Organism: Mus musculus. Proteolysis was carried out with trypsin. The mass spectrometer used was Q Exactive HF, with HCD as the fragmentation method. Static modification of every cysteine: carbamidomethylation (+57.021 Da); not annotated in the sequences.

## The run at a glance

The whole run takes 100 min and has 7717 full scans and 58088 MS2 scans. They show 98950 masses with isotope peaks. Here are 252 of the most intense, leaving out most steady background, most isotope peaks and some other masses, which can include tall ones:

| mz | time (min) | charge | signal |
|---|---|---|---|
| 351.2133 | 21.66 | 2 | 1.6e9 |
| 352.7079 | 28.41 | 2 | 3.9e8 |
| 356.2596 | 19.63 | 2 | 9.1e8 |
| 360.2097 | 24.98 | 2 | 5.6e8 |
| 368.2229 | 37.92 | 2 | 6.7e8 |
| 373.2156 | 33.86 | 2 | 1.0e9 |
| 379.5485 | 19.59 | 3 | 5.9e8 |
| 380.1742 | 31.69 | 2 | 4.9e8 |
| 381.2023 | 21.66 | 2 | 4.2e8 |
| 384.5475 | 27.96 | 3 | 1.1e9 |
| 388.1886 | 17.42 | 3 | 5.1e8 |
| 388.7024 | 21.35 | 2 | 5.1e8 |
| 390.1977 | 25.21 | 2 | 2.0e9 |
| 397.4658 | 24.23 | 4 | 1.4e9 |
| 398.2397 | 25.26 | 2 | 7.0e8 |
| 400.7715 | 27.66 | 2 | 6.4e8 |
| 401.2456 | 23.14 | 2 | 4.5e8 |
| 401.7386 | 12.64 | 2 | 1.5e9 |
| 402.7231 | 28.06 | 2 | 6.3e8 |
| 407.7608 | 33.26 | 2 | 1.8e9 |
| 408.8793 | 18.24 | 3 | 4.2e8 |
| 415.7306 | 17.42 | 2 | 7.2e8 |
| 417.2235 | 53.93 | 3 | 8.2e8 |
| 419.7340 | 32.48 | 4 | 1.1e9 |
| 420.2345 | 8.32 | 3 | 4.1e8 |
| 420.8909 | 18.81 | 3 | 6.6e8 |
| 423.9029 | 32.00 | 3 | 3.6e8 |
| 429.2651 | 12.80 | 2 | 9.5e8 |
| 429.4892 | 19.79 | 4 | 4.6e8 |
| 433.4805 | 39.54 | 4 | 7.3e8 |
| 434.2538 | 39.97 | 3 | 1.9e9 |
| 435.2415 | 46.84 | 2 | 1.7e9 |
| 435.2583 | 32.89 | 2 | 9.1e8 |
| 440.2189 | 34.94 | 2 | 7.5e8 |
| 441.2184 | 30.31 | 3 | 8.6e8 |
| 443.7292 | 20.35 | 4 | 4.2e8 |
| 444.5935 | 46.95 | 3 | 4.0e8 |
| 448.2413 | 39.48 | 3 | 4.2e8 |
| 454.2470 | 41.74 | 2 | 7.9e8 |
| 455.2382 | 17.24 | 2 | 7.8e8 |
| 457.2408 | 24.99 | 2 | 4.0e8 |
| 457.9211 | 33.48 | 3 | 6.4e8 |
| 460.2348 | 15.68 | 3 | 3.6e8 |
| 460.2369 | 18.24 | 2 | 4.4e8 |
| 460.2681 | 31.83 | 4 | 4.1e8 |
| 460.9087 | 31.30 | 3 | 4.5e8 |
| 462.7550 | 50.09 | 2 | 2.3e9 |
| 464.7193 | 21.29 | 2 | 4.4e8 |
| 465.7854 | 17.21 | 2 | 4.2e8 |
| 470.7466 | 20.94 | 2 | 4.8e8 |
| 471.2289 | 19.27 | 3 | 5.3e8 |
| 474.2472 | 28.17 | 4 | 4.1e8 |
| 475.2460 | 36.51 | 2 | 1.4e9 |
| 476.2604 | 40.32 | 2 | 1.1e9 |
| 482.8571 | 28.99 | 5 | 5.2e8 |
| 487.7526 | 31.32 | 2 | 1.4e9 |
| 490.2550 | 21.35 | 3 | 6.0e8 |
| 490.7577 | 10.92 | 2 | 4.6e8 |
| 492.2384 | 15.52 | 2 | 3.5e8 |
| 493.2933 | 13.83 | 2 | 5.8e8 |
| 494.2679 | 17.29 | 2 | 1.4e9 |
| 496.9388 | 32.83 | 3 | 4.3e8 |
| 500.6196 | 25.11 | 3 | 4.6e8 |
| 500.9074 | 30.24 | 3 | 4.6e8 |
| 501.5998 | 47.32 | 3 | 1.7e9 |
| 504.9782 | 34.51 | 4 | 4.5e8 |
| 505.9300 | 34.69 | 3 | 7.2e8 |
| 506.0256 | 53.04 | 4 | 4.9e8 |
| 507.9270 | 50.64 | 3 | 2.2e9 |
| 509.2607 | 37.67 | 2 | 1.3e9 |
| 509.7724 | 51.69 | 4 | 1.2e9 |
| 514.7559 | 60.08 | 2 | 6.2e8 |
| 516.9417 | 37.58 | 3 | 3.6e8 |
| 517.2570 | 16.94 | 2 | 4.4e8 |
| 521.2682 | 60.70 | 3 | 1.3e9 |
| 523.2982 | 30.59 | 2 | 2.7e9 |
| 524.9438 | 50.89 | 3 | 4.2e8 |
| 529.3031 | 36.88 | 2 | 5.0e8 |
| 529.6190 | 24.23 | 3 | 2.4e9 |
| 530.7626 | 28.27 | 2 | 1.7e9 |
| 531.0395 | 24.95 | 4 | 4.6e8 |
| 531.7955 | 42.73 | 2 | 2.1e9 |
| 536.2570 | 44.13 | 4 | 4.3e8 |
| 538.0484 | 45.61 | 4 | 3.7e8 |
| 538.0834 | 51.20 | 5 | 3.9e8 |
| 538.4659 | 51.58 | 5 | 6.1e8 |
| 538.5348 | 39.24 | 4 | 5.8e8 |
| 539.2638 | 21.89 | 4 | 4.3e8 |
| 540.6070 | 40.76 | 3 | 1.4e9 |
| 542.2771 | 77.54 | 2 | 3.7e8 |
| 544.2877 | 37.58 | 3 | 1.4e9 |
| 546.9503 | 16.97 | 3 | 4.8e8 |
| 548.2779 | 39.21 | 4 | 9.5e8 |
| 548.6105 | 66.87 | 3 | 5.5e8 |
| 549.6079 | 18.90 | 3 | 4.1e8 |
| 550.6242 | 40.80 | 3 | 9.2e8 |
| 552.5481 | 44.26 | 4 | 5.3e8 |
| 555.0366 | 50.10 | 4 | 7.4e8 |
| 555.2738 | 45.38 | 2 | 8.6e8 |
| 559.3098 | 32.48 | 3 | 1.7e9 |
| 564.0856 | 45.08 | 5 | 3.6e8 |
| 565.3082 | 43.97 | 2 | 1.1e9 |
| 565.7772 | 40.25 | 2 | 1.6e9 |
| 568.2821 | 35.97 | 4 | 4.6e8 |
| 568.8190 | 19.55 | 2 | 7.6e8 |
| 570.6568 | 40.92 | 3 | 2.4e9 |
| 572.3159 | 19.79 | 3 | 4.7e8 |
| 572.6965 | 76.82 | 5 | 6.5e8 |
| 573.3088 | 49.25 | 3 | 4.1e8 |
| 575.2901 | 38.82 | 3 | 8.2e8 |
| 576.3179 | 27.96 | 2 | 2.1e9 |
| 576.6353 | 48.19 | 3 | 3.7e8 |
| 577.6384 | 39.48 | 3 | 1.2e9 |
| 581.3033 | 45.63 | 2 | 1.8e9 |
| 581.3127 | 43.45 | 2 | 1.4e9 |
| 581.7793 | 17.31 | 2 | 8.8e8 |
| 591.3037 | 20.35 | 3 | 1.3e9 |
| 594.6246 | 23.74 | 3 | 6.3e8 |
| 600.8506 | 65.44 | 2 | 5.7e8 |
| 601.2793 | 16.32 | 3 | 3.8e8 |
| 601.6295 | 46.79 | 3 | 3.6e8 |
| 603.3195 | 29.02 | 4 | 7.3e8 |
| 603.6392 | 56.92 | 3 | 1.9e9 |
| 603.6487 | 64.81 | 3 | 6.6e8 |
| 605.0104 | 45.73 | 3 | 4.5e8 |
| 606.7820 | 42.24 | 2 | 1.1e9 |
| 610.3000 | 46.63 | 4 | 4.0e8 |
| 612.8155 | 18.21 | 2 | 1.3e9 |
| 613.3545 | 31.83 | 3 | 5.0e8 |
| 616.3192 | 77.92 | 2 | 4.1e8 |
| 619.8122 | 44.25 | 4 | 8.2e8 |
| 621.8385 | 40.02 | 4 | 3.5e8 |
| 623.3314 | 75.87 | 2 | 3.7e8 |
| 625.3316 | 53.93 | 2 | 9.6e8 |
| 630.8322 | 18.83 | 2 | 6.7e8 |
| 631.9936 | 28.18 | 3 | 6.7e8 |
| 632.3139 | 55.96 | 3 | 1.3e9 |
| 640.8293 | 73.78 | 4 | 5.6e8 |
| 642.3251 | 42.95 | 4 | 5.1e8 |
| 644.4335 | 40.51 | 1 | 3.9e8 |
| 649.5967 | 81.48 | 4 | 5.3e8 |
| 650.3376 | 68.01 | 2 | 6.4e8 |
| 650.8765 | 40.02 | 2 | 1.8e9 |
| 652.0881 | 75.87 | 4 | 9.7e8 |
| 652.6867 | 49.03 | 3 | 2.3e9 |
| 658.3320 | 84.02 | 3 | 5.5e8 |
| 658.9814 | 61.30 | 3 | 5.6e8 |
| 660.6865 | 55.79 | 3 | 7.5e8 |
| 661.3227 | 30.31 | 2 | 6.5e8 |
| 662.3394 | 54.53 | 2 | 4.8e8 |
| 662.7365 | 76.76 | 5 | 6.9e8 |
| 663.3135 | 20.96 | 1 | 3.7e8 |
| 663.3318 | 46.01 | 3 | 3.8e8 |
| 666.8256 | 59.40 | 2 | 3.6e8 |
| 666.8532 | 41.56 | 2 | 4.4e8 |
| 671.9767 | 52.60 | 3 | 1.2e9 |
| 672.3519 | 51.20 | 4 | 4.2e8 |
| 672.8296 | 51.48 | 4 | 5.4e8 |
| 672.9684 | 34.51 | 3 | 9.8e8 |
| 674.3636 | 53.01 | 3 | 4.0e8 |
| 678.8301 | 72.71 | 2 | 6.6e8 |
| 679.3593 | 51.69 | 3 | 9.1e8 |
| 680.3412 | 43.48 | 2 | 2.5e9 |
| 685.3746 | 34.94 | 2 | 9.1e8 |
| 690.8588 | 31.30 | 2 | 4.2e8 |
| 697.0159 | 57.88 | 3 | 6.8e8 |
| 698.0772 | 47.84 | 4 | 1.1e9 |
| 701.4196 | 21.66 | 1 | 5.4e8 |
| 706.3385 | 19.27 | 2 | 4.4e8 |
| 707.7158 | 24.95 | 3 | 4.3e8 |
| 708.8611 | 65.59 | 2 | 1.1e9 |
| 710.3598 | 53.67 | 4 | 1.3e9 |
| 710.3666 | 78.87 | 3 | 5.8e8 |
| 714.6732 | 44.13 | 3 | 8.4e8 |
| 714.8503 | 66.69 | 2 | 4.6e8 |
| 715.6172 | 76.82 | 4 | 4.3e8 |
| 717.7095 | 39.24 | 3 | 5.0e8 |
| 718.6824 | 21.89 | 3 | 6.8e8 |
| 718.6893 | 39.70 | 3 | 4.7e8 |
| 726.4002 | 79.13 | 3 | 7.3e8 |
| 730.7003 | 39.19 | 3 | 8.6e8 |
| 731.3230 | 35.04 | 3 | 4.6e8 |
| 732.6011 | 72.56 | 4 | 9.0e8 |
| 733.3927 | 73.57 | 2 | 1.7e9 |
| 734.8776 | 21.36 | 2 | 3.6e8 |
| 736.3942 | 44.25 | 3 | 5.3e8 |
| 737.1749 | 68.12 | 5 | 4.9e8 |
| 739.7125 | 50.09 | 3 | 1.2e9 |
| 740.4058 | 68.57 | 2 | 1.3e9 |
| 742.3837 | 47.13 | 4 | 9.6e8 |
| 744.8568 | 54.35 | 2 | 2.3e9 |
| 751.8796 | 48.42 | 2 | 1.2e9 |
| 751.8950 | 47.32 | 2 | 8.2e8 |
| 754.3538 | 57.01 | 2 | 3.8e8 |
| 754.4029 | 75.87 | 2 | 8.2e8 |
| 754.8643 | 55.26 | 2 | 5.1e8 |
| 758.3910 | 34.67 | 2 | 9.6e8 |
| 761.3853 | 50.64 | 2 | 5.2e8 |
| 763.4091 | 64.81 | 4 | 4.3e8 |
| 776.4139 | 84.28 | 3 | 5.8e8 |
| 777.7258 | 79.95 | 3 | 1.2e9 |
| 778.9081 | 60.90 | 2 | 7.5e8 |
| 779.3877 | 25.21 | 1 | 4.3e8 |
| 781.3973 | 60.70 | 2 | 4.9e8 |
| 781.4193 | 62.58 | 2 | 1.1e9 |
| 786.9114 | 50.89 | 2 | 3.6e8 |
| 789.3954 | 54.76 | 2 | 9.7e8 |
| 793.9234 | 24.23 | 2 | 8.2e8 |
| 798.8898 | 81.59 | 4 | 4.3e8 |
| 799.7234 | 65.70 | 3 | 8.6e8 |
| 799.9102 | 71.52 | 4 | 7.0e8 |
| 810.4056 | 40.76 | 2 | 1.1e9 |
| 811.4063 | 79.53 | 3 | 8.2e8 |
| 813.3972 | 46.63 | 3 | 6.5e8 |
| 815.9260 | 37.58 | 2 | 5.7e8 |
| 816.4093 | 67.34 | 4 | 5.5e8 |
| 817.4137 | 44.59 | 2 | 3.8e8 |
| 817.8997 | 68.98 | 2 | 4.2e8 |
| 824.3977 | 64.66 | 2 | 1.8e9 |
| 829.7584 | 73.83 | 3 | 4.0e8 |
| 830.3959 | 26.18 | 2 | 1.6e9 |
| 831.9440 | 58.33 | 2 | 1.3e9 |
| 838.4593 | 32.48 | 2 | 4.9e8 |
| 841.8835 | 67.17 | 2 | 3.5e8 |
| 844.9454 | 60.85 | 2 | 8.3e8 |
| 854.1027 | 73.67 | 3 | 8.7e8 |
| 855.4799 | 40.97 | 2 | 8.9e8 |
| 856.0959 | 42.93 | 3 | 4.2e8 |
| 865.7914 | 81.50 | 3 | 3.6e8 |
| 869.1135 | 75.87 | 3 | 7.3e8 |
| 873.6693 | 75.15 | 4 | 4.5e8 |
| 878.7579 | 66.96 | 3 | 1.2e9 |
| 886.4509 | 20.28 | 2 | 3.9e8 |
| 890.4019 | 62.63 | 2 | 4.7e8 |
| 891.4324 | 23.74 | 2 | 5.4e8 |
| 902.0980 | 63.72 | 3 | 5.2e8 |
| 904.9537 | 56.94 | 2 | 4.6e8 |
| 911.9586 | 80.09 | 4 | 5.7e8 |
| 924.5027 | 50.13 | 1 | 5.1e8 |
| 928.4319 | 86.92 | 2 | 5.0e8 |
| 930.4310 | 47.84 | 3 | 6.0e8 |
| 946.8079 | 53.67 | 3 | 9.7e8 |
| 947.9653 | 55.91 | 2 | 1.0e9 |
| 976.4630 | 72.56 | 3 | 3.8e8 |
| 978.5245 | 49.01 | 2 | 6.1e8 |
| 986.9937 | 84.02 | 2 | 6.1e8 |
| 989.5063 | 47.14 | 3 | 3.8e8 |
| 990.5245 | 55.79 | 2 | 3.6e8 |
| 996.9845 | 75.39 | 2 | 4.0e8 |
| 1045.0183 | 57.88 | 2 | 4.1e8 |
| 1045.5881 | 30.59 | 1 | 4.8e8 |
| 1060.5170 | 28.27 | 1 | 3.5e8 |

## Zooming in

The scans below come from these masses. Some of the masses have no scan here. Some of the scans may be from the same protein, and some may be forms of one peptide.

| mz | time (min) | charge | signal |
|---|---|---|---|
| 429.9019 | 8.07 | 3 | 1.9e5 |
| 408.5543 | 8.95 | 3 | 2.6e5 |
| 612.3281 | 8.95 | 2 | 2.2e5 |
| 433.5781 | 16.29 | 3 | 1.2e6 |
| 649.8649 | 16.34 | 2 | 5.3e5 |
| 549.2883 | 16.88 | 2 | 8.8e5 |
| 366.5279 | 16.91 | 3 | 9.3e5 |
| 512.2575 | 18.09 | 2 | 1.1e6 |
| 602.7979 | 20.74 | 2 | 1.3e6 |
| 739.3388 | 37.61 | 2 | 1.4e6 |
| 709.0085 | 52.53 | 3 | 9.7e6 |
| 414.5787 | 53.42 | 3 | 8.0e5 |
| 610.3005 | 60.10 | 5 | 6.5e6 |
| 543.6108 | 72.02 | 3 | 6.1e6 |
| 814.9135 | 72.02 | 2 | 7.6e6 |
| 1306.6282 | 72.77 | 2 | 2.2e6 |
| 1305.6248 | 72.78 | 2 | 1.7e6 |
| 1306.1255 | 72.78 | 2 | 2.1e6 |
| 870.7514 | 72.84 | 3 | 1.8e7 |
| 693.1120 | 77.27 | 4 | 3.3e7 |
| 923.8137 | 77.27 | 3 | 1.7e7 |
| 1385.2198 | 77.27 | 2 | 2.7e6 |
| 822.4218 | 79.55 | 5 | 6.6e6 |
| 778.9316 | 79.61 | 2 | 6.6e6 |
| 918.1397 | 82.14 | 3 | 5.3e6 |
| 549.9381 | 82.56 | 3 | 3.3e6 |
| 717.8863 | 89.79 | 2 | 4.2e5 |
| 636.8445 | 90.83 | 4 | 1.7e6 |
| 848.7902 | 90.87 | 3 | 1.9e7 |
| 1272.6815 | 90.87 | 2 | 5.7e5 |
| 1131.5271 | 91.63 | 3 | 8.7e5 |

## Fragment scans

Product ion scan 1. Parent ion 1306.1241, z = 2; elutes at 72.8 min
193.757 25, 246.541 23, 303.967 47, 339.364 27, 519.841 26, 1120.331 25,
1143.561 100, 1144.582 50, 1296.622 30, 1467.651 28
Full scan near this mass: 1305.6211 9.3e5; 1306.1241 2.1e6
Assigned peaks: 1143.561 -> y10, 1296.622 -> parent-H2O++, 1467.651 -> b13
Putative IDs:
#1 GNPVIAQWEEVEDASEEAPLRDR as its M+1 isotope	55%

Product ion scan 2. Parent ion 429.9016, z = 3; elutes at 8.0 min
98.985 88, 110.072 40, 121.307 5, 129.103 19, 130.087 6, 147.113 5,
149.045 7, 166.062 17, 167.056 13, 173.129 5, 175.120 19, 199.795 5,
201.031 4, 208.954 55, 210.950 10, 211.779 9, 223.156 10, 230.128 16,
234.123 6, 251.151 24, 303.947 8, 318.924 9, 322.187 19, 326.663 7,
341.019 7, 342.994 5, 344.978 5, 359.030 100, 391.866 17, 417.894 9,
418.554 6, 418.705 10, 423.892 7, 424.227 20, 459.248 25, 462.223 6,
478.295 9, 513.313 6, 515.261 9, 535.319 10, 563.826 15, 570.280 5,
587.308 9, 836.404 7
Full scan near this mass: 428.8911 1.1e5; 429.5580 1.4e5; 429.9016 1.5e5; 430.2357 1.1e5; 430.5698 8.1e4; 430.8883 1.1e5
Assigned peaks: 110.072 -> immonium H, 175.120 -> y1, 230.128 -> y3++, 322.187 -> y2, 424.227 -> parent-NH3+++, 459.248 -> y3, 513.313 -> b4, 570.280 -> y4-NH3, 587.308 -> y4
Putative IDs:
#1 KRVETSQHFR	99%

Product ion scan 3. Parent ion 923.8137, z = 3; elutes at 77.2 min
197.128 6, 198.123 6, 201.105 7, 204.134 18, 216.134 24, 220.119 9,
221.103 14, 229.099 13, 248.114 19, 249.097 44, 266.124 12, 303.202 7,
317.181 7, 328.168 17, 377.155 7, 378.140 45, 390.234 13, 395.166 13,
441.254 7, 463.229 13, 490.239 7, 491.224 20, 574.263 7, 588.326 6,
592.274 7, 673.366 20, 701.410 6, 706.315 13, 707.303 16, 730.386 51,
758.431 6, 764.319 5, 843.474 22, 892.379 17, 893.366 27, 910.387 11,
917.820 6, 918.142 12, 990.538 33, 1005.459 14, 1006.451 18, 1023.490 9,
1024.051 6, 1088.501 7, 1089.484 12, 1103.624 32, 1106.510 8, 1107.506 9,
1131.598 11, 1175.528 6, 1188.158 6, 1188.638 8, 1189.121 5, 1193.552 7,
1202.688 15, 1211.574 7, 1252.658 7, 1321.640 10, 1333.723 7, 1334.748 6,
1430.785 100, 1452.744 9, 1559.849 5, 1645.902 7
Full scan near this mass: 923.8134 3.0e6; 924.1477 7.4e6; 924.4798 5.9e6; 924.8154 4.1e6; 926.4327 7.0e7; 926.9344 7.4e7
Assigned peaks: 198.123 -> internal SK-H2O, 201.105 -> internal PM-CO, 204.134 -> y2, 216.134 -> internal SK, 229.099 -> internal PM, 248.114 -> b2-H2O, 249.097 -> b2-NH3, 266.124 -> b2, 303.202 -> y3, 317.181 -> internal TSK, 328.168 -> internal PMV, 377.155 -> b3-H2O, 378.140 -> b3-NH3, 390.234 -> y4, 395.166 -> b3, 441.254 -> internal PMVL, 490.239 -> b4-H2O, 491.224 -> b4-NH3, 592.274 -> b5-NH3, 673.366 -> y6, 706.315 -> b6-H2O, 707.303 -> b6-NH3, 730.386 -> y7, 764.319 -> b7-NH3, 843.474 -> y8, 892.379 -> b8-H2O, 893.366 -> b8-NH3, 910.387 -> b8, 917.820 -> parent-H2O+++, 918.142 -> parent-NH3+++, 990.538 -> y9, 1005.459 -> b9-H2O, 1006.451 -> b9-NH3, 1103.624 -> y10, 1106.510 -> b10-H2O, 1107.506 -> b10-NH3, 1131.598 -> y21++, 1193.552 -> b11-H2O, 1202.688 -> y11, 1252.658 -> y23++, 1321.640 -> b12-H2O, 1333.723 -> y12, 1430.785 -> y13, 1645.902 -> y15
Putative IDs:
#1 QHEITDGEITSKPMVLFLGPWSVGK	99%

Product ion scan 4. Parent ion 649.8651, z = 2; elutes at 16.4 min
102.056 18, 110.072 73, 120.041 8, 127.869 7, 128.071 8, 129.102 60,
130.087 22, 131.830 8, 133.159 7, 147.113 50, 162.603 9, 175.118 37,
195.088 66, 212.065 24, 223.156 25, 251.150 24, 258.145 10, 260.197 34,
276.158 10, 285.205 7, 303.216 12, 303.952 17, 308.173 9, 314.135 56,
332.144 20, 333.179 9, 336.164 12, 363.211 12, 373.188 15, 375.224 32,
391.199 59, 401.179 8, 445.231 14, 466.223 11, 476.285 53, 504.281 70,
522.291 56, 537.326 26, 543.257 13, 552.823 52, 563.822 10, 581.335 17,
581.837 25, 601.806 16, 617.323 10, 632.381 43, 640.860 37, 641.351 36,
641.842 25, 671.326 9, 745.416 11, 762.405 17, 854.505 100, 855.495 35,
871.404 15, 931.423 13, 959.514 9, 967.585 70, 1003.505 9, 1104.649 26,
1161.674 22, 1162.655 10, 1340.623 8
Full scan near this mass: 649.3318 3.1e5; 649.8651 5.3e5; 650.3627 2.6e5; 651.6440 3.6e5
Assigned peaks: 110.072 -> immonium H, 175.118 -> y1, 195.088 -> b2, 223.156 -> internal HL-CO, 251.150 -> internal HL, 285.205 -> y2-H2O, 303.216 -> y2, 308.173 -> internal GHL, 314.135 -> b3-H2O, 332.144 -> b3, 445.231 -> b4, 537.326 -> y4, 552.823 -> y9++, 581.335 -> y10++, 640.860 -> parent-H2O++, 641.351 -> parent-NH3++, 762.405 -> b7, 854.505 -> y7, 967.585 -> y8, 1104.649 -> y9, 1161.674 -> y10
Putative IDs:
#1 HGHLGFLPHKR	99%

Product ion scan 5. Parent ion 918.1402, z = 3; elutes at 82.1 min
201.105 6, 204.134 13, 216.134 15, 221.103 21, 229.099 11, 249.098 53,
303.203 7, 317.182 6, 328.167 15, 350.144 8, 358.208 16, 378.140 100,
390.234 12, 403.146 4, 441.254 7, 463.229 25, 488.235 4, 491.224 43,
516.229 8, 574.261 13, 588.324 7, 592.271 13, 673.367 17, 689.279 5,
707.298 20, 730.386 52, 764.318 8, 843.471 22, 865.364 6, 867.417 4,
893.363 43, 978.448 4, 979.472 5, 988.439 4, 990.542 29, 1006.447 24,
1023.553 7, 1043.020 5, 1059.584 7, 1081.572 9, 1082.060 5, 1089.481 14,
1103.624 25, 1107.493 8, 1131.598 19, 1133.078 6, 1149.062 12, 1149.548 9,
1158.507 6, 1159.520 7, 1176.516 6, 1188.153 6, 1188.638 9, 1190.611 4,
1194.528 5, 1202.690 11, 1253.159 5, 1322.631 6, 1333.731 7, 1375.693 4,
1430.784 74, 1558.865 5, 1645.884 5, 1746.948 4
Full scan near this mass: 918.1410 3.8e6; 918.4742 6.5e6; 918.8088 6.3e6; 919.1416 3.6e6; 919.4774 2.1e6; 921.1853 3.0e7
Relative to scan 3, the neutral mass is about 17.02 Da lighter. The peaks in common include scan 3's y7, y8, y9, y10, y11, y12, y13 and y21++. Moved by the same mass: that scan's b2 to 249.098, b3 to 378.140, b8 to 893.363.
Assigned peaks: 201.105 -> internal PM-CO, 204.134 -> y2, 216.134 -> internal SK, 221.103 -> a2, 229.099 -> internal PM, 249.098 -> b2, 303.203 -> y3, 317.182 -> internal TSK, 328.167 -> internal PMV, 350.144 -> a3, 378.140 -> b3, 390.234 -> y4, 403.146 -> internal TDGE, 441.254 -> internal PMVL, 463.229 -> a4, 491.224 -> b4, 574.261 -> b5-H2O, 588.324 -> internal PMVLF, 592.271 -> b5, 673.367 -> y6, 707.298 -> b6, 730.386 -> y7, 764.318 -> b7, 843.471 -> y8, 865.364 -> a8, 893.363 -> b8, 978.448 -> a9, 988.439 -> b9-H2O, 990.542 -> y9, 1006.447 -> b9, 1023.553 -> y19++, 1089.481 -> b10-H2O, 1103.624 -> y10, 1107.493 -> b10, 1131.598 -> y21++, 1176.516 -> b11-H2O, 1194.528 -> b11, 1202.690 -> y11, 1322.631 -> b12, 1333.731 -> y12, 1430.784 -> y13, 1558.865 -> y14, 1746.948 -> y16
Putative IDs:
#1 (-17.03)-QHEITDGEITSKPMVLFLGPWSVGK	99%

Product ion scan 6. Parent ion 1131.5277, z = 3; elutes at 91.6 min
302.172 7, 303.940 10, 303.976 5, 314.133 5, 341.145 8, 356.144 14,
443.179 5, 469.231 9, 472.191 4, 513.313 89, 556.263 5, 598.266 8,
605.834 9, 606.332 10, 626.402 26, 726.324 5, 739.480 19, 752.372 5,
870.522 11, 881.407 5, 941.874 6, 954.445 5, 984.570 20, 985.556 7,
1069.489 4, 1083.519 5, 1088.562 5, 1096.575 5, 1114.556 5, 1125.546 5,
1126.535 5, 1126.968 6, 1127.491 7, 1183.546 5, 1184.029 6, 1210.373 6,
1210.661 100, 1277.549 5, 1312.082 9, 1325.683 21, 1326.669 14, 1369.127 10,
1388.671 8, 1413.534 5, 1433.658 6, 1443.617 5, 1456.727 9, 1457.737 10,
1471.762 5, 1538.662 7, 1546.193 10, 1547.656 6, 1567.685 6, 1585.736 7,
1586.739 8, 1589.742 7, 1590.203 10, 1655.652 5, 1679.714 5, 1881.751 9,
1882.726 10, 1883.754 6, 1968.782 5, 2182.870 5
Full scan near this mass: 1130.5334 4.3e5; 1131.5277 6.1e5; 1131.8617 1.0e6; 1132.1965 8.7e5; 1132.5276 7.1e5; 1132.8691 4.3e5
Assigned peaks: 302.172 -> b3, 314.133 -> internal SPE, 341.145 -> internal PEN, 356.144 -> internal PEE, 443.179 -> internal SPEE, 469.231 -> internal PEEL, 513.313 -> y5, 605.834 -> y11++, 606.332 -> y11++ M+1, 626.402 -> y6, 739.480 -> y7, 752.372 -> b7-H2O, 870.522 -> y8, 984.570 -> y9, 1069.489 -> y18++, 1096.575 -> y10-NH3, 1183.546 -> y20++, 1210.661 -> y11, 1312.082 -> y22++, 1325.683 -> y12, 1456.727 -> y13, 1457.737 -> y13 M+1, 1546.193 -> y26++, 1589.742 -> y27++, 1679.714 -> b14
Putative IDs:
#1 TLSPEELEQLDCELQEMDPENMLLPAGLR plus a sodium ion in place of a proton (+21.982 Da), site not determined	90%

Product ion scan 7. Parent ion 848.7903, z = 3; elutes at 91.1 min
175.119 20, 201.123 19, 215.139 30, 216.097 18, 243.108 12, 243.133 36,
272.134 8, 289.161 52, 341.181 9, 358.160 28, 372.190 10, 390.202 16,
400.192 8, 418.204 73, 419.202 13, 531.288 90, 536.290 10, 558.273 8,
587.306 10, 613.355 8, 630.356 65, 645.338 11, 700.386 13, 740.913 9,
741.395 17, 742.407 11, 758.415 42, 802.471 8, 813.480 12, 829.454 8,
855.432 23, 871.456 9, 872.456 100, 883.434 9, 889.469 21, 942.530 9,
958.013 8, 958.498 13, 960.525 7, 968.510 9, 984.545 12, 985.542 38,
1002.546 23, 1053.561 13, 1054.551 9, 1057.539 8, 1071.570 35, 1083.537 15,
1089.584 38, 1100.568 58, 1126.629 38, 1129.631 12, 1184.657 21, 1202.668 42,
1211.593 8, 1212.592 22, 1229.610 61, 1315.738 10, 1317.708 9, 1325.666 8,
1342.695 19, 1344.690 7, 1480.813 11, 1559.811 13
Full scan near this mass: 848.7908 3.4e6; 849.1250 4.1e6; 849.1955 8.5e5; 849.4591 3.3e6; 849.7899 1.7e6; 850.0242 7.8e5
Assigned peaks: 175.119 -> y1, 201.123 -> internal IS, 215.139 -> a2, 243.108 -> internal NQ, 243.133 -> b2, 272.134 -> y2-NH3, 289.161 -> y2, 358.160 -> internal LED, 372.190 -> b3-H2O, 390.202 -> b3, 400.192 -> y3-H2O, 418.204 -> y3, 531.288 -> y4, 536.290 -> b9-H2O++, 630.356 -> y5, 741.395 -> y6-NH3, 742.407 -> b6-H2O, 758.415 -> y6, 855.432 -> y7-NH3, 871.456 -> b7-H2O, 872.456 -> y7, 889.469 -> b7, 958.013 -> b16++, 968.510 -> y8-NH3, 984.545 -> b8-H2O, 985.542 -> y8, 1002.546 -> b8, 1071.570 -> b9-H2O, 1083.537 -> y9-NH3, 1089.584 -> b9, 1100.568 -> y9, 1184.657 -> b10-H2O, 1202.668 -> b10, 1211.593 -> y10-H2O, 1212.592 -> y10-NH3, 1229.610 -> y10, 1315.738 -> b11, 1325.666 -> y11-NH3, 1342.695 -> y11, 1559.811 -> b13
Putative IDs:
#1 ELFLKEEISLLEDLNQVIENR	99%

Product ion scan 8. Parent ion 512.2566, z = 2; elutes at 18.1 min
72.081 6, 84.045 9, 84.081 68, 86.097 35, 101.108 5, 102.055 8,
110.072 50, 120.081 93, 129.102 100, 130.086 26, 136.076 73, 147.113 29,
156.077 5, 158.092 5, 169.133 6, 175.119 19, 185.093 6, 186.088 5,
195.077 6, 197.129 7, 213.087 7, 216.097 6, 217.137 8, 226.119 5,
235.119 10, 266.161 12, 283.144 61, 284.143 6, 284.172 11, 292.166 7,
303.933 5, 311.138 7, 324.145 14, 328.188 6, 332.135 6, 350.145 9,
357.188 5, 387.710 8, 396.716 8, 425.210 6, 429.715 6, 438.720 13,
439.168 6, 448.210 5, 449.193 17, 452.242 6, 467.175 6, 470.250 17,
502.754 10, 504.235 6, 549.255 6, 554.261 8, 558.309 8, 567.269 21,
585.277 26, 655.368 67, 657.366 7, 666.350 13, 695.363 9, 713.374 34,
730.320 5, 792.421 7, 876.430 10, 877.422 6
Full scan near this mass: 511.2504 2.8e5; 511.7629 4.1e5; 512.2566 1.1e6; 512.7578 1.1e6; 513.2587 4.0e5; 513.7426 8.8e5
Assigned peaks: 84.081 -> immonium K-NH3, 101.108 -> immonium K, 110.072 -> immonium H, 120.081 -> immonium F, 129.102 -> y1-H2O, 130.086 -> y1-NH3, 136.076 -> immonium Y, 147.113 -> y1, 266.161 -> y2-H2O, 283.144 -> a2, 284.172 -> y2, 292.166 -> internal YK, 311.138 -> b2, 324.145 -> internal WH, 357.188 -> y5++, 429.715 -> y6-H2O++, 438.720 -> y6++, 439.168 -> internal DWH, 452.242 -> y3-H2O, 470.250 -> y3, 554.261 -> b4, 567.269 -> y4-H2O, 585.277 -> y4, 695.363 -> y5-H2O, 713.374 -> y5, 876.430 -> y6
Putative IDs:
#1 FYKDWHK	99%

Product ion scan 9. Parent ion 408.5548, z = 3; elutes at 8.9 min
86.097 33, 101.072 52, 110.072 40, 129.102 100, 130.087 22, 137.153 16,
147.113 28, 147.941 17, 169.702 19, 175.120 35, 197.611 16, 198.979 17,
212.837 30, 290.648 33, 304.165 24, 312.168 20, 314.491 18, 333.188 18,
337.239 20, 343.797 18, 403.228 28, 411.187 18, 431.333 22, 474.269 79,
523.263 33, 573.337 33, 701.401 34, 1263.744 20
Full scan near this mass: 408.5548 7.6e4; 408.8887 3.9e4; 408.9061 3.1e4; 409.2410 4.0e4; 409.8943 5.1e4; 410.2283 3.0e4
Assigned peaks: 101.072 -> a2, 110.072 -> immonium H, 175.120 -> y1, 290.648 -> b6++, 304.165 -> y2, 403.228 -> y3, 474.269 -> y4, 523.263 -> b5, 573.337 -> y5, 701.401 -> y7
Putative IDs:
#1 GAKEHGAVAVER	99%

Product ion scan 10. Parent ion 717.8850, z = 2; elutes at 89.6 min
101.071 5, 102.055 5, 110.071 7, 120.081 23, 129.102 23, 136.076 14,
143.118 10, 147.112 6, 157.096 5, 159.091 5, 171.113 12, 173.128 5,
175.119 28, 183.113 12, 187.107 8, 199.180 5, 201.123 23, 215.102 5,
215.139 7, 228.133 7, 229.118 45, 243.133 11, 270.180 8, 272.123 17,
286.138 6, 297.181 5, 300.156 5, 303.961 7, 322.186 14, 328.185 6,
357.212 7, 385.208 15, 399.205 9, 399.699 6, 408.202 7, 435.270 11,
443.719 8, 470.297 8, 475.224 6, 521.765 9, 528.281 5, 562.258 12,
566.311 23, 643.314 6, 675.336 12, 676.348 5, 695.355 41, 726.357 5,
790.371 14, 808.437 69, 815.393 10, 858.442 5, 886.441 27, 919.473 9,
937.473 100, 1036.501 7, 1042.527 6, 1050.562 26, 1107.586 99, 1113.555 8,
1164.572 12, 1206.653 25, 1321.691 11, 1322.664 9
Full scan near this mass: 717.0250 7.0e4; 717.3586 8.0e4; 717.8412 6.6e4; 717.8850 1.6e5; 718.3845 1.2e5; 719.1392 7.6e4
Assigned peaks: 102.055 -> immonium E, 120.081 -> immonium F, 129.102 -> internal VG-CO, 143.118 -> internal GL-CO, 157.096 -> internal VG, 171.113 -> internal GL, 175.119 -> y1, 187.107 -> internal DV-CO, 201.123 -> a2, 215.102 -> internal DV, 215.139 -> internal LE-CO, 229.118 -> b2, 243.133 -> internal LE, 270.180 -> internal VGL, 272.123 -> internal DVG, 300.156 -> internal GLE, 322.186 -> y2, 328.185 -> b3, 357.212 -> a4, 385.208 -> b4, 435.270 -> y3, 566.311 -> y4, 695.355 -> y5, 808.437 -> y6, 919.473 -> y7-H2O, 937.473 -> y7, 1050.562 -> y8, 1107.586 -> y9, 1206.653 -> y10, 1321.691 -> y11
Putative IDs:
#1 LDVGLELEMLFR	99%

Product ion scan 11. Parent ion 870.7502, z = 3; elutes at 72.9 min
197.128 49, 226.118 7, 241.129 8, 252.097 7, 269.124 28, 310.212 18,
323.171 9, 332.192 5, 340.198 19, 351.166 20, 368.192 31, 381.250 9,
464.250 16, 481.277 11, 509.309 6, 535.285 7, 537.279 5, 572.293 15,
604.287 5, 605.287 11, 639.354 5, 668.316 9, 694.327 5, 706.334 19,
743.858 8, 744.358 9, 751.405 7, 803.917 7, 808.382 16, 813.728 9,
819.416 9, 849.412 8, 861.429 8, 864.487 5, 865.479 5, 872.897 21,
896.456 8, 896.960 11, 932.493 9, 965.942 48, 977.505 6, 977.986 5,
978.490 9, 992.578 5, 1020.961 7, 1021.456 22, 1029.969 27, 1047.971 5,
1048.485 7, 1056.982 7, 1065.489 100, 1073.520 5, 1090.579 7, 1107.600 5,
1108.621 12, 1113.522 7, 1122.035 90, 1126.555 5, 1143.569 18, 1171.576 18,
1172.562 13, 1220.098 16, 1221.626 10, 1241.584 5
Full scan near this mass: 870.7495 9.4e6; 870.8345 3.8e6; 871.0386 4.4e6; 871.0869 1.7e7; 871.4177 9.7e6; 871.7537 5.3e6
Assigned peaks: 197.128 -> internal PV, 241.129 -> a3, 252.097 -> b3-NH3, 269.124 -> b3, 310.212 -> internal PVI, 340.198 -> a4, 351.166 -> b4-NH3, 368.192 -> b4, 381.250 -> internal PVIA, 464.250 -> b5-NH3, 481.277 -> b5, 509.309 -> internal PVIAQ, 535.285 -> b6-NH3, 572.293 -> y10++, 639.354 -> y5-NH3, 694.327 -> y12++, 743.858 -> y13++, 744.358 -> y13++ M+1, 808.382 -> y14++, 813.728 -> y21+++, 872.897 -> y15++, 965.942 -> y16++, 1020.961 -> y17-H2O++, 1021.456 -> y17-NH3++, 1029.969 -> y17++, 1056.982 -> y18-NH3++, 1065.489 -> y18++, 1113.522 -> y19-NH3++, 1122.035 -> y19++, 1126.555 -> y10-NH3, 1143.569 -> y10, 1171.576 -> y20++, 1220.098 -> y21++, 1241.584 -> y11-NH3
Putative IDs:
#1 GNPVIAQWEEVEDASEEAPLRDR	99%

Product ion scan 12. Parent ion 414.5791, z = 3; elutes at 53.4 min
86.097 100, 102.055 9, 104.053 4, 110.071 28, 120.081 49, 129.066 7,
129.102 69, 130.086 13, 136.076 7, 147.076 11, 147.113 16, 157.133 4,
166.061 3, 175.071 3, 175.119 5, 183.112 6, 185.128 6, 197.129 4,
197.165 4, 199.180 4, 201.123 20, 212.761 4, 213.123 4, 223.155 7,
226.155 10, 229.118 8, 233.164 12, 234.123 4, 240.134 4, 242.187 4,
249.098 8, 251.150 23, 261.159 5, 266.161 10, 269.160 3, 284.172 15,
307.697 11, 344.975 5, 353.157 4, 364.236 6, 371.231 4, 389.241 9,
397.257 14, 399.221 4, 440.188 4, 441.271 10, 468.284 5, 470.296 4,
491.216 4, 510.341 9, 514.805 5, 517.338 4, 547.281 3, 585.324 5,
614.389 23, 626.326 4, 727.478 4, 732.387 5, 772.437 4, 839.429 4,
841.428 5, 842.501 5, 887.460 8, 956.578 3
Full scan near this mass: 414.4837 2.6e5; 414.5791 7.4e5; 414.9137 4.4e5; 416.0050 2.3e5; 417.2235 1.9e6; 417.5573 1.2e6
Assigned peaks: 86.097 -> immonium L/I, 110.071 -> immonium H, 120.081 -> immonium F, 129.102 -> y1-H2O, 130.086 -> y1-NH3, 147.113 -> y1, 201.123 -> internal ID-CO, 223.155 -> internal LH-CO, 229.118 -> internal ID, 233.164 -> internal FI-CO, 242.187 -> b2, 251.150 -> internal LH, 261.159 -> internal FI, 266.161 -> y2-H2O, 284.172 -> y2, 364.236 -> internal ILH, 397.257 -> y3, 470.296 -> b4, 491.216 -> internal IDDF, 510.341 -> y4, 585.324 -> b5, 732.387 -> b6, 772.437 -> y6, 887.460 -> y7
Putative IDs:
#1 LKIDDFILHK	99%

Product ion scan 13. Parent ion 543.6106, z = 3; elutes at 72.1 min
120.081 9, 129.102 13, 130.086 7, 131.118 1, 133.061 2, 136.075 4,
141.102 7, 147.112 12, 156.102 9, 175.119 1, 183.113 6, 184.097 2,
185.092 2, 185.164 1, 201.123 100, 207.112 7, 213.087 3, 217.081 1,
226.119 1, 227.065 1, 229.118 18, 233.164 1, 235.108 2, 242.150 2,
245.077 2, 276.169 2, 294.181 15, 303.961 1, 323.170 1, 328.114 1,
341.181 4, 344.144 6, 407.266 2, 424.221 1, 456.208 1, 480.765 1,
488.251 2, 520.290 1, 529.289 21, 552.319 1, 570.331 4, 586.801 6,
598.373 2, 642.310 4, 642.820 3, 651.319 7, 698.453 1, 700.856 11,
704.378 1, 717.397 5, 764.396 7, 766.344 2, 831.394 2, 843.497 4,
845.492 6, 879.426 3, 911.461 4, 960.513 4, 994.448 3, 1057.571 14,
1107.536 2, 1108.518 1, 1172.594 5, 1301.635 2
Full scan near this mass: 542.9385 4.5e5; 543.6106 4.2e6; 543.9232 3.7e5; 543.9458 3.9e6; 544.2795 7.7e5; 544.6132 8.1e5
Assigned peaks: 120.081 -> immonium F, 129.102 -> y1-H2O, 130.086 -> y1-NH3, 136.075 -> immonium Y, 147.112 -> y1, 185.092 -> internal DP-CO, 201.123 -> a2, 213.087 -> internal DP, 217.081 -> internal ED-CO, 227.065 -> internal ED-H2O, 229.118 -> b2, 245.077 -> internal ED, 276.169 -> y2-H2O, 294.181 -> y2, 328.114 -> internal DPD, 341.181 -> internal PDK, 344.144 -> internal VED, 407.266 -> y3, 424.221 -> internal FYI, 456.208 -> internal DPDK, 480.765 -> y7++, 488.251 -> internal PDKF, 520.290 -> y8-H2O++, 529.289 -> y8++, 552.319 -> y4-H2O, 570.331 -> y4, 586.801 -> y9++, 642.310 -> y10-H2O++, 651.319 -> y10++, 700.856 -> y11++, 717.397 -> y5, 764.396 -> internal PDKFYI, 845.492 -> y6, 960.513 -> y7, 1057.571 -> y8, 1172.594 -> y9, 1301.635 -> y10
Putative IDs:
#1 DIVEDPDKFYIFK	99%

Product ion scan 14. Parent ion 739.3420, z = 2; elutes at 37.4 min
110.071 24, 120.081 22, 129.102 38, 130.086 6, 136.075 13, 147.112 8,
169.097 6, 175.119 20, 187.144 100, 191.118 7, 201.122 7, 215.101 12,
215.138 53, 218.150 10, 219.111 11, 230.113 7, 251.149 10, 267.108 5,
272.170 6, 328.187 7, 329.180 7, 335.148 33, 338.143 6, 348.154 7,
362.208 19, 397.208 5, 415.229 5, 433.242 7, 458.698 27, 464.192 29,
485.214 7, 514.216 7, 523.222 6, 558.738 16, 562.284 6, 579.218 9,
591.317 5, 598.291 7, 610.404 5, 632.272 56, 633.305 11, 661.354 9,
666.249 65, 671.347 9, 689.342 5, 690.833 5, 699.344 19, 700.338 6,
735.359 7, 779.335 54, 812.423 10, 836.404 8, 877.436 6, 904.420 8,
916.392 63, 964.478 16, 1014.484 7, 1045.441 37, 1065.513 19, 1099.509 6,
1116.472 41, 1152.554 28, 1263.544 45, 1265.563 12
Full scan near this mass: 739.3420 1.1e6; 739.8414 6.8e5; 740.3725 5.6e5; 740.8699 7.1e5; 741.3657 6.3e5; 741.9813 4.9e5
Assigned peaks: 110.071 -> immonium H, 120.081 -> immonium F, 175.119 -> y1, 187.144 -> a2, 191.118 -> internal FA-CO, 201.122 -> internal LS, 215.138 -> b2, 219.111 -> internal FA, 251.149 -> internal HL, 267.108 -> internal EH, 335.148 -> y2, 338.143 -> internal AEH, 348.154 -> internal FAE, 362.208 -> b3, 415.229 -> b4-H2O, 433.242 -> b4, 458.698 -> y7++, 464.192 -> y3, 485.214 -> internal FAEH, 514.216 -> y8-H2O++, 523.222 -> y8++, 558.738 -> y9++, 562.284 -> b5, 579.218 -> y4, 632.272 -> y10++, 666.249 -> y5, 671.347 -> a6, 699.344 -> b6, 779.335 -> y6, 812.423 -> b7, 916.392 -> y7, 1014.484 -> b9, 1045.441 -> y8, 1116.472 -> y9, 1263.544 -> y10
Putative IDs:
#1 TIFAEHLSDECR	99%

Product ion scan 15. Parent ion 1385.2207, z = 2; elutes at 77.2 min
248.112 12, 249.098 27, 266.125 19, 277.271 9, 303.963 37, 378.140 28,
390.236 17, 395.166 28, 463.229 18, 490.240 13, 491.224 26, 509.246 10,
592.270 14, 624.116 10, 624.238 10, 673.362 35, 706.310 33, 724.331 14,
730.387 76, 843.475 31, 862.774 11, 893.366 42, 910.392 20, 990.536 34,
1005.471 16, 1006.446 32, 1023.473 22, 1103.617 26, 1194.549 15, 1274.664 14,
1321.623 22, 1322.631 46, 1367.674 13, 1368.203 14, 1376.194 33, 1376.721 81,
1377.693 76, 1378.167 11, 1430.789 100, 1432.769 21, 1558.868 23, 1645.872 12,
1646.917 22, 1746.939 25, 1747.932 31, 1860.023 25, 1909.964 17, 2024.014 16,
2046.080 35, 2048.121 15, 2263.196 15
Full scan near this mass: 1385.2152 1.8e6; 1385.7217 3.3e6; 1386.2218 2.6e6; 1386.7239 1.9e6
Same neutral mass as scan 3, in a different charge state and at about the same time. Shared peaks include scan 3's b8, y4, y6, y7, y8, y9, y10 and y13.
Assigned peaks: 248.112 -> b2-H2O, 249.098 -> b2-NH3, 266.125 -> b2, 378.140 -> b3-NH3, 390.236 -> y4, 395.166 -> b3, 490.240 -> b4-H2O, 491.224 -> b4-NH3, 592.270 -> b5-NH3, 673.362 -> y6, 706.310 -> b6-H2O, 724.331 -> b6, 730.387 -> y7, 843.475 -> y8, 893.366 -> b8-NH3, 910.392 -> b8, 990.536 -> y9, 1005.471 -> b9-H2O, 1006.446 -> b9-NH3, 1023.473 -> b9, 1103.617 -> y10, 1194.549 -> b11-NH3, 1274.664 -> b23-H2O++, 1321.623 -> b12-H2O, 1322.631 -> b12-NH3, 1376.194 -> parent-H2O++, 1376.721 -> parent-NH3++, 1430.789 -> y13, 1558.868 -> y14, 1746.939 -> y16, 1747.932 -> y16 M+1, 1860.023 -> y17, 1909.964 -> b17-NH3, 2046.080 -> y19
Putative IDs:
#1 QHEITDGEITSKPMVLFLGPWSVGK	99%

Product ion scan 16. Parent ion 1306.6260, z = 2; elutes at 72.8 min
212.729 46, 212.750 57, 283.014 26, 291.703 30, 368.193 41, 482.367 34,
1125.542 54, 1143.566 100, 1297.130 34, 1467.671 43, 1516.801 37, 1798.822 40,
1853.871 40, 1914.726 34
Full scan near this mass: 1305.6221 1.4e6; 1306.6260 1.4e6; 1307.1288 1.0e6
Assigned peaks: 368.193 -> b4, 1125.542 -> y10-H2O, 1143.566 -> y10, 1297.130 -> parent-NH3++, 1467.671 -> b13
Putative IDs:
#1 GNPVIAQWEEVEDASEEAPLRDR as its M+2 isotope	60%

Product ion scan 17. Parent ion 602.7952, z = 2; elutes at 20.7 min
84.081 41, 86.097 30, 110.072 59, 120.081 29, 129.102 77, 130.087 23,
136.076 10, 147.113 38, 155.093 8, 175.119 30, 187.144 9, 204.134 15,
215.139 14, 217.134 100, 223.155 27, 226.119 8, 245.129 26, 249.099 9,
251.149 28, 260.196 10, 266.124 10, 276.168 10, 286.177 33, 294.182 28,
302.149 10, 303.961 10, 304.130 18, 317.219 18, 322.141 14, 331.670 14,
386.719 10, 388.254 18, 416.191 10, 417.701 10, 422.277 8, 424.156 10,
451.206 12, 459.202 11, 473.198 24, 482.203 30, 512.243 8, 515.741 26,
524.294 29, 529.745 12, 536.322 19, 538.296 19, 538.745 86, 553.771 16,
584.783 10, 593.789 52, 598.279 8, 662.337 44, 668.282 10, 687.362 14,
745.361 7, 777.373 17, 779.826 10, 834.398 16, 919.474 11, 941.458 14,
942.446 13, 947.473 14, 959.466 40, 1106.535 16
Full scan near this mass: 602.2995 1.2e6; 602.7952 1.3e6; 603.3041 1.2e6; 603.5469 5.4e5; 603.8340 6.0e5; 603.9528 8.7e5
Assigned peaks: 84.081 -> immonium K-NH3, 120.081 -> immonium F, 129.102 -> y1-H2O, 130.087 -> y1-NH3, 147.113 -> y1, 226.119 -> b2-NH3, 294.182 -> y2, 529.745 -> b9++, 538.745 -> y9++, 593.789 -> parent-H2O++
Putative IDs:
#1 KNSPPEEEFK	25%

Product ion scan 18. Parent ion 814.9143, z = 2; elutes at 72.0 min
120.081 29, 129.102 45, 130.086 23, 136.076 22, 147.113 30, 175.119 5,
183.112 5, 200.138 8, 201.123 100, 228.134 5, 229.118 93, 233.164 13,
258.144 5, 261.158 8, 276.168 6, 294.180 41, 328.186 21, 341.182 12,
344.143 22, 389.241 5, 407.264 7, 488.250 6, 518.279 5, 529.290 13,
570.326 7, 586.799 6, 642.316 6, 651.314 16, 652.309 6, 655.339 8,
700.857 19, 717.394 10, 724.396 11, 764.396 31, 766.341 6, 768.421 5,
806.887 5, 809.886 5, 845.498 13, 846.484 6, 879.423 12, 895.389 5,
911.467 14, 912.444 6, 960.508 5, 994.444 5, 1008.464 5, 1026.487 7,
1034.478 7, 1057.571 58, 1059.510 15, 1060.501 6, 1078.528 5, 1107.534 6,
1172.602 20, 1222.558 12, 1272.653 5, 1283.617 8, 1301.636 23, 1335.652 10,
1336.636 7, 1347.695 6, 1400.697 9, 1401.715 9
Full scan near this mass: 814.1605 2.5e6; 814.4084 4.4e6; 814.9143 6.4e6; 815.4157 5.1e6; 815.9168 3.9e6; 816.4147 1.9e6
Same neutral mass as scan 13, at another charge and at about the same time. The peaks in common include scan 13's y7, y8, y8++, y9, y9++, y10, y10++ and y11++.
Assigned peaks: 120.081 -> immonium F, 129.102 -> y1-H2O, 130.086 -> y1-NH3, 136.076 -> immonium Y, 147.113 -> y1, 201.123 -> a2, 229.118 -> b2, 233.164 -> internal IF-CO, 261.158 -> internal IF, 276.168 -> y2-H2O, 294.180 -> y2, 328.186 -> b3, 341.182 -> internal PDK, 344.143 -> internal VED, 407.264 -> y3, 488.250 -> internal PDKF, 529.290 -> y8++, 570.326 -> y4, 586.799 -> y9++, 642.316 -> y10-H2O++, 651.314 -> y10++, 700.857 -> y11++, 717.394 -> y5, 764.396 -> internal PDKFYI, 845.498 -> y6, 895.389 -> b8-NH3, 912.444 -> b8, 960.508 -> y7, 1057.571 -> y8, 1059.510 -> b9, 1172.602 -> y9, 1222.558 -> b10, 1283.617 -> y10-H2O, 1301.636 -> y10, 1335.652 -> b11, 1400.697 -> y11
Putative IDs:
#1 DIVEDPDKFYIFK	99%

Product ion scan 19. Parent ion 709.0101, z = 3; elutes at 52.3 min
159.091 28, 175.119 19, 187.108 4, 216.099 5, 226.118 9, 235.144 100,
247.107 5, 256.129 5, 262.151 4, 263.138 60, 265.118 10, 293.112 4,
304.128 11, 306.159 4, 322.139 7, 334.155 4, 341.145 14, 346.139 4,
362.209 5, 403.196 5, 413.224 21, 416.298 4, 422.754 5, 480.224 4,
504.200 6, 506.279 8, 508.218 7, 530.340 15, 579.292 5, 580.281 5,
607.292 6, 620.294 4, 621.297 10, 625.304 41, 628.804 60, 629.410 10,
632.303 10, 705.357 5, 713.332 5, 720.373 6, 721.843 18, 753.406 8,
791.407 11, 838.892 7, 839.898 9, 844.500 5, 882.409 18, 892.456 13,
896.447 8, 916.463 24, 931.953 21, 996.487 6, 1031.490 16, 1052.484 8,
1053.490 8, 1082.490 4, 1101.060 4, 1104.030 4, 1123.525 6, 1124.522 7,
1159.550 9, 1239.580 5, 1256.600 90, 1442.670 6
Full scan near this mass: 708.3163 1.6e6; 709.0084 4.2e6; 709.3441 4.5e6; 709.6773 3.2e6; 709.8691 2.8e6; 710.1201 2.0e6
Assigned peaks: 159.091 -> immonium W, 175.119 -> y1, 187.108 -> internal VS, 226.118 -> internal PQ, 235.144 -> a2, 263.138 -> b2, 304.128 -> internal SSF-H2O, 306.159 -> internal FW-CO, 322.139 -> internal SSF, 334.155 -> internal FW, 341.145 -> internal PQD, 362.209 -> b3, 413.224 -> y3, 508.218 -> internal SSFW, 580.281 -> y9++, 607.292 -> y5-H2O, 620.294 -> y10-NH3++, 625.304 -> y5, 628.804 -> y10++, 632.303 -> internal PQDYK, 713.332 -> y11-NH3++, 721.843 -> y11++, 753.406 -> y6, 838.892 -> y13++, 882.409 -> y14++, 916.463 -> y7, 1031.490 -> y8, 1159.550 -> y9, 1239.580 -> y10-NH3, 1256.600 -> y10, 1442.670 -> y11
Putative IDs:
#1 VYVSSFWPQDYKPDTHR	99%

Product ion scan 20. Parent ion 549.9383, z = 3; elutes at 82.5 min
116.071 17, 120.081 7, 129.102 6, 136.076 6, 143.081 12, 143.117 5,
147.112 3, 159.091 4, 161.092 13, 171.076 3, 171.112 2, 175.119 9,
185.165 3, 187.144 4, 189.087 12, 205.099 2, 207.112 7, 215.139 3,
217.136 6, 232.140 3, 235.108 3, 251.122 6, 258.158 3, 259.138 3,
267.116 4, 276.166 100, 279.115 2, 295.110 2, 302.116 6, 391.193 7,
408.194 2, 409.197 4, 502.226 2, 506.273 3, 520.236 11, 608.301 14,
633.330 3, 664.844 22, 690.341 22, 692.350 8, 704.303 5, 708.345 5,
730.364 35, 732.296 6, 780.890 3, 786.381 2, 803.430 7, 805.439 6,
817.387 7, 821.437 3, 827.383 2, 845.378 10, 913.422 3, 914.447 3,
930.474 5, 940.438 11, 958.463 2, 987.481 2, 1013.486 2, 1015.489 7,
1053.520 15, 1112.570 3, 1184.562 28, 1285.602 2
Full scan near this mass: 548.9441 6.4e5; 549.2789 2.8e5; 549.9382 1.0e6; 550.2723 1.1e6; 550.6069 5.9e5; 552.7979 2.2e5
Assigned peaks: nothing assigned
Putative IDs: unassigned

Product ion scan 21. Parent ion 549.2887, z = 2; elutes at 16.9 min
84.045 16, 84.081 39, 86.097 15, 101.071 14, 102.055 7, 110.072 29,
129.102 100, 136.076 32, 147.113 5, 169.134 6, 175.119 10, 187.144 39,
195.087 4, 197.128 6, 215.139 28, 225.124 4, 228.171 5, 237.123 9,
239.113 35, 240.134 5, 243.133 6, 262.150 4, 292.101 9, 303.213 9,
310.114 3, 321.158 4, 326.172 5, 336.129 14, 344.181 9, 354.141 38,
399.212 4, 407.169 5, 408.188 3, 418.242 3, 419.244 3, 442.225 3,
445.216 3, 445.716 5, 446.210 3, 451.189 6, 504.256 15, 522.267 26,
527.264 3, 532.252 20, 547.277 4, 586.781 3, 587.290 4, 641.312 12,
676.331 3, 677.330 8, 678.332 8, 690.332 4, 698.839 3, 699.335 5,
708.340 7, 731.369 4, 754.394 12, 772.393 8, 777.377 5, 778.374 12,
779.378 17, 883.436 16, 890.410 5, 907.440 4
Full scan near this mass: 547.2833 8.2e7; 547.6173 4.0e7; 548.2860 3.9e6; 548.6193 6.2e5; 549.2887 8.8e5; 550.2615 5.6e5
Assigned peaks: 84.045 -> immonium E-H2O, 86.097 -> immonium L/I, 101.071 -> immonium Q, 102.055 -> immonium E, 110.072 -> immonium H, 175.119 -> y1, 187.144 -> a2, 197.128 -> b2-H2O, 215.139 -> b2, 262.150 -> y2, 321.158 -> y5++, 326.172 -> b3-H2O, 344.181 -> b3, 399.212 -> y3, 442.225 -> y7++, 527.264 -> y4, 641.312 -> y5, 754.394 -> y6, 883.436 -> y7
Putative IDs:
#1 TLELNQHSR	99%

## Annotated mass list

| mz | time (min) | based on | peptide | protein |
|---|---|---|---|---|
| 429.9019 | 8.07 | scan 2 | KRVETSQHFR | Tmpo |
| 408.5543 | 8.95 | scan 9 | GAKEHGAVAVER | Nsfl1c |
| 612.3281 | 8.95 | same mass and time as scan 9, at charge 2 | GAKEHGAVAVER | Nsfl1c |
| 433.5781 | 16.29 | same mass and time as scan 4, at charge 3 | HGHLGFLPHKR | Rpl3l |
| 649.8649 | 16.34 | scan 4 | HGHLGFLPHKR | Rpl3l |
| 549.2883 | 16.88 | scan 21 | TLELNQHSR | Acaca |
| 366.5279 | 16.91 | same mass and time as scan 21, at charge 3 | TLELNQHSR | Acaca |
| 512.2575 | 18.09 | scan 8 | FYKDWHK | Rpl3l |
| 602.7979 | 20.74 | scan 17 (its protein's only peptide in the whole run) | KNSPPEEEFK (only a guess) | Xirp2, if the peptide is right (rests on one peptide) |
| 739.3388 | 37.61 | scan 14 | TIFAEHLSDECR | Rpl3l |
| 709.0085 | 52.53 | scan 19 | VYVSSFWPQDYKPDTHR | Srl |
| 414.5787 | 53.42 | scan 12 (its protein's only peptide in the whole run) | LKIDDFILHK | Prkcq (rests on one peptide) |
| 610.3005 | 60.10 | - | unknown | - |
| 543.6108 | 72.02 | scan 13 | DIVEDPDKFYIFK | Srl |
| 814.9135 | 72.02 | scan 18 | DIVEDPDKFYIFK | Srl |
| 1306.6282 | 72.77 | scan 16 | GNPVIAQWEEVEDASEEAPLRDR as its M+2 isotope (uncertain) | a variant or close relative of Srl, if the peptide is right |
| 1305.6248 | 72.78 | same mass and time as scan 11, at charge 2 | GNPVIAQWEEVEDASEEAPLRDR | a variant or close relative of Srl |
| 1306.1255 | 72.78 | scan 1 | GNPVIAQWEEVEDASEEAPLRDR as its M+1 isotope (uncertain) | a variant or close relative of Srl, if the peptide is right |
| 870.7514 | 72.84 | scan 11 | GNPVIAQWEEVEDASEEAPLRDR | a variant or close relative of Srl |
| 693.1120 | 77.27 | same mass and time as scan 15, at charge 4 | QHEITDGEITSKPMVLFLGPWSVGK | Srl |
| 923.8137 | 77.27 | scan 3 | QHEITDGEITSKPMVLFLGPWSVGK | Srl |
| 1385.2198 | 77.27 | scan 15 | QHEITDGEITSKPMVLFLGPWSVGK | Srl |
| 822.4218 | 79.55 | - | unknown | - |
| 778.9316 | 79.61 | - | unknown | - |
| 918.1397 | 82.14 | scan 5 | (-17.03)-QHEITDGEITSKPMVLFLGPWSVGK | Srl |
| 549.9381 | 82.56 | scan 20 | unknown | - |
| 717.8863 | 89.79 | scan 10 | LDVGLELEMLFR | Srl |
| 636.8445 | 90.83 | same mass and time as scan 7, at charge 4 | ELFLKEEISLLEDLNQVIENR | Srl |
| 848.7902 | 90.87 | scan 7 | ELFLKEEISLLEDLNQVIENR | Srl |
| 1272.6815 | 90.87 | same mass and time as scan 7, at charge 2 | ELFLKEEISLLEDLNQVIENR | Srl |
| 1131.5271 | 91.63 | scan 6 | TLSPEELEQLDCELQEMDPENMLLPAGLR and a sodium ion in place of a proton (+21.982 Da), position not fixed by the fragments | Tmod4 |

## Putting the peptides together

- Scans 3, 5, 7, 10, 11, 13, 15, 18 and 19: 6 peptides of Sarcalumenin (Srl, Q7TQ48) or of its close relatives. Scans 1 and 16 may belong here too.
- Scans 4, 8 and 14: 3 peptides of Large ribosomal subunit protein uL3-like (Rpl3l, E9PWZ3). These scans cover residues 11-21, 104-115 and 118-124 of its 407 residues.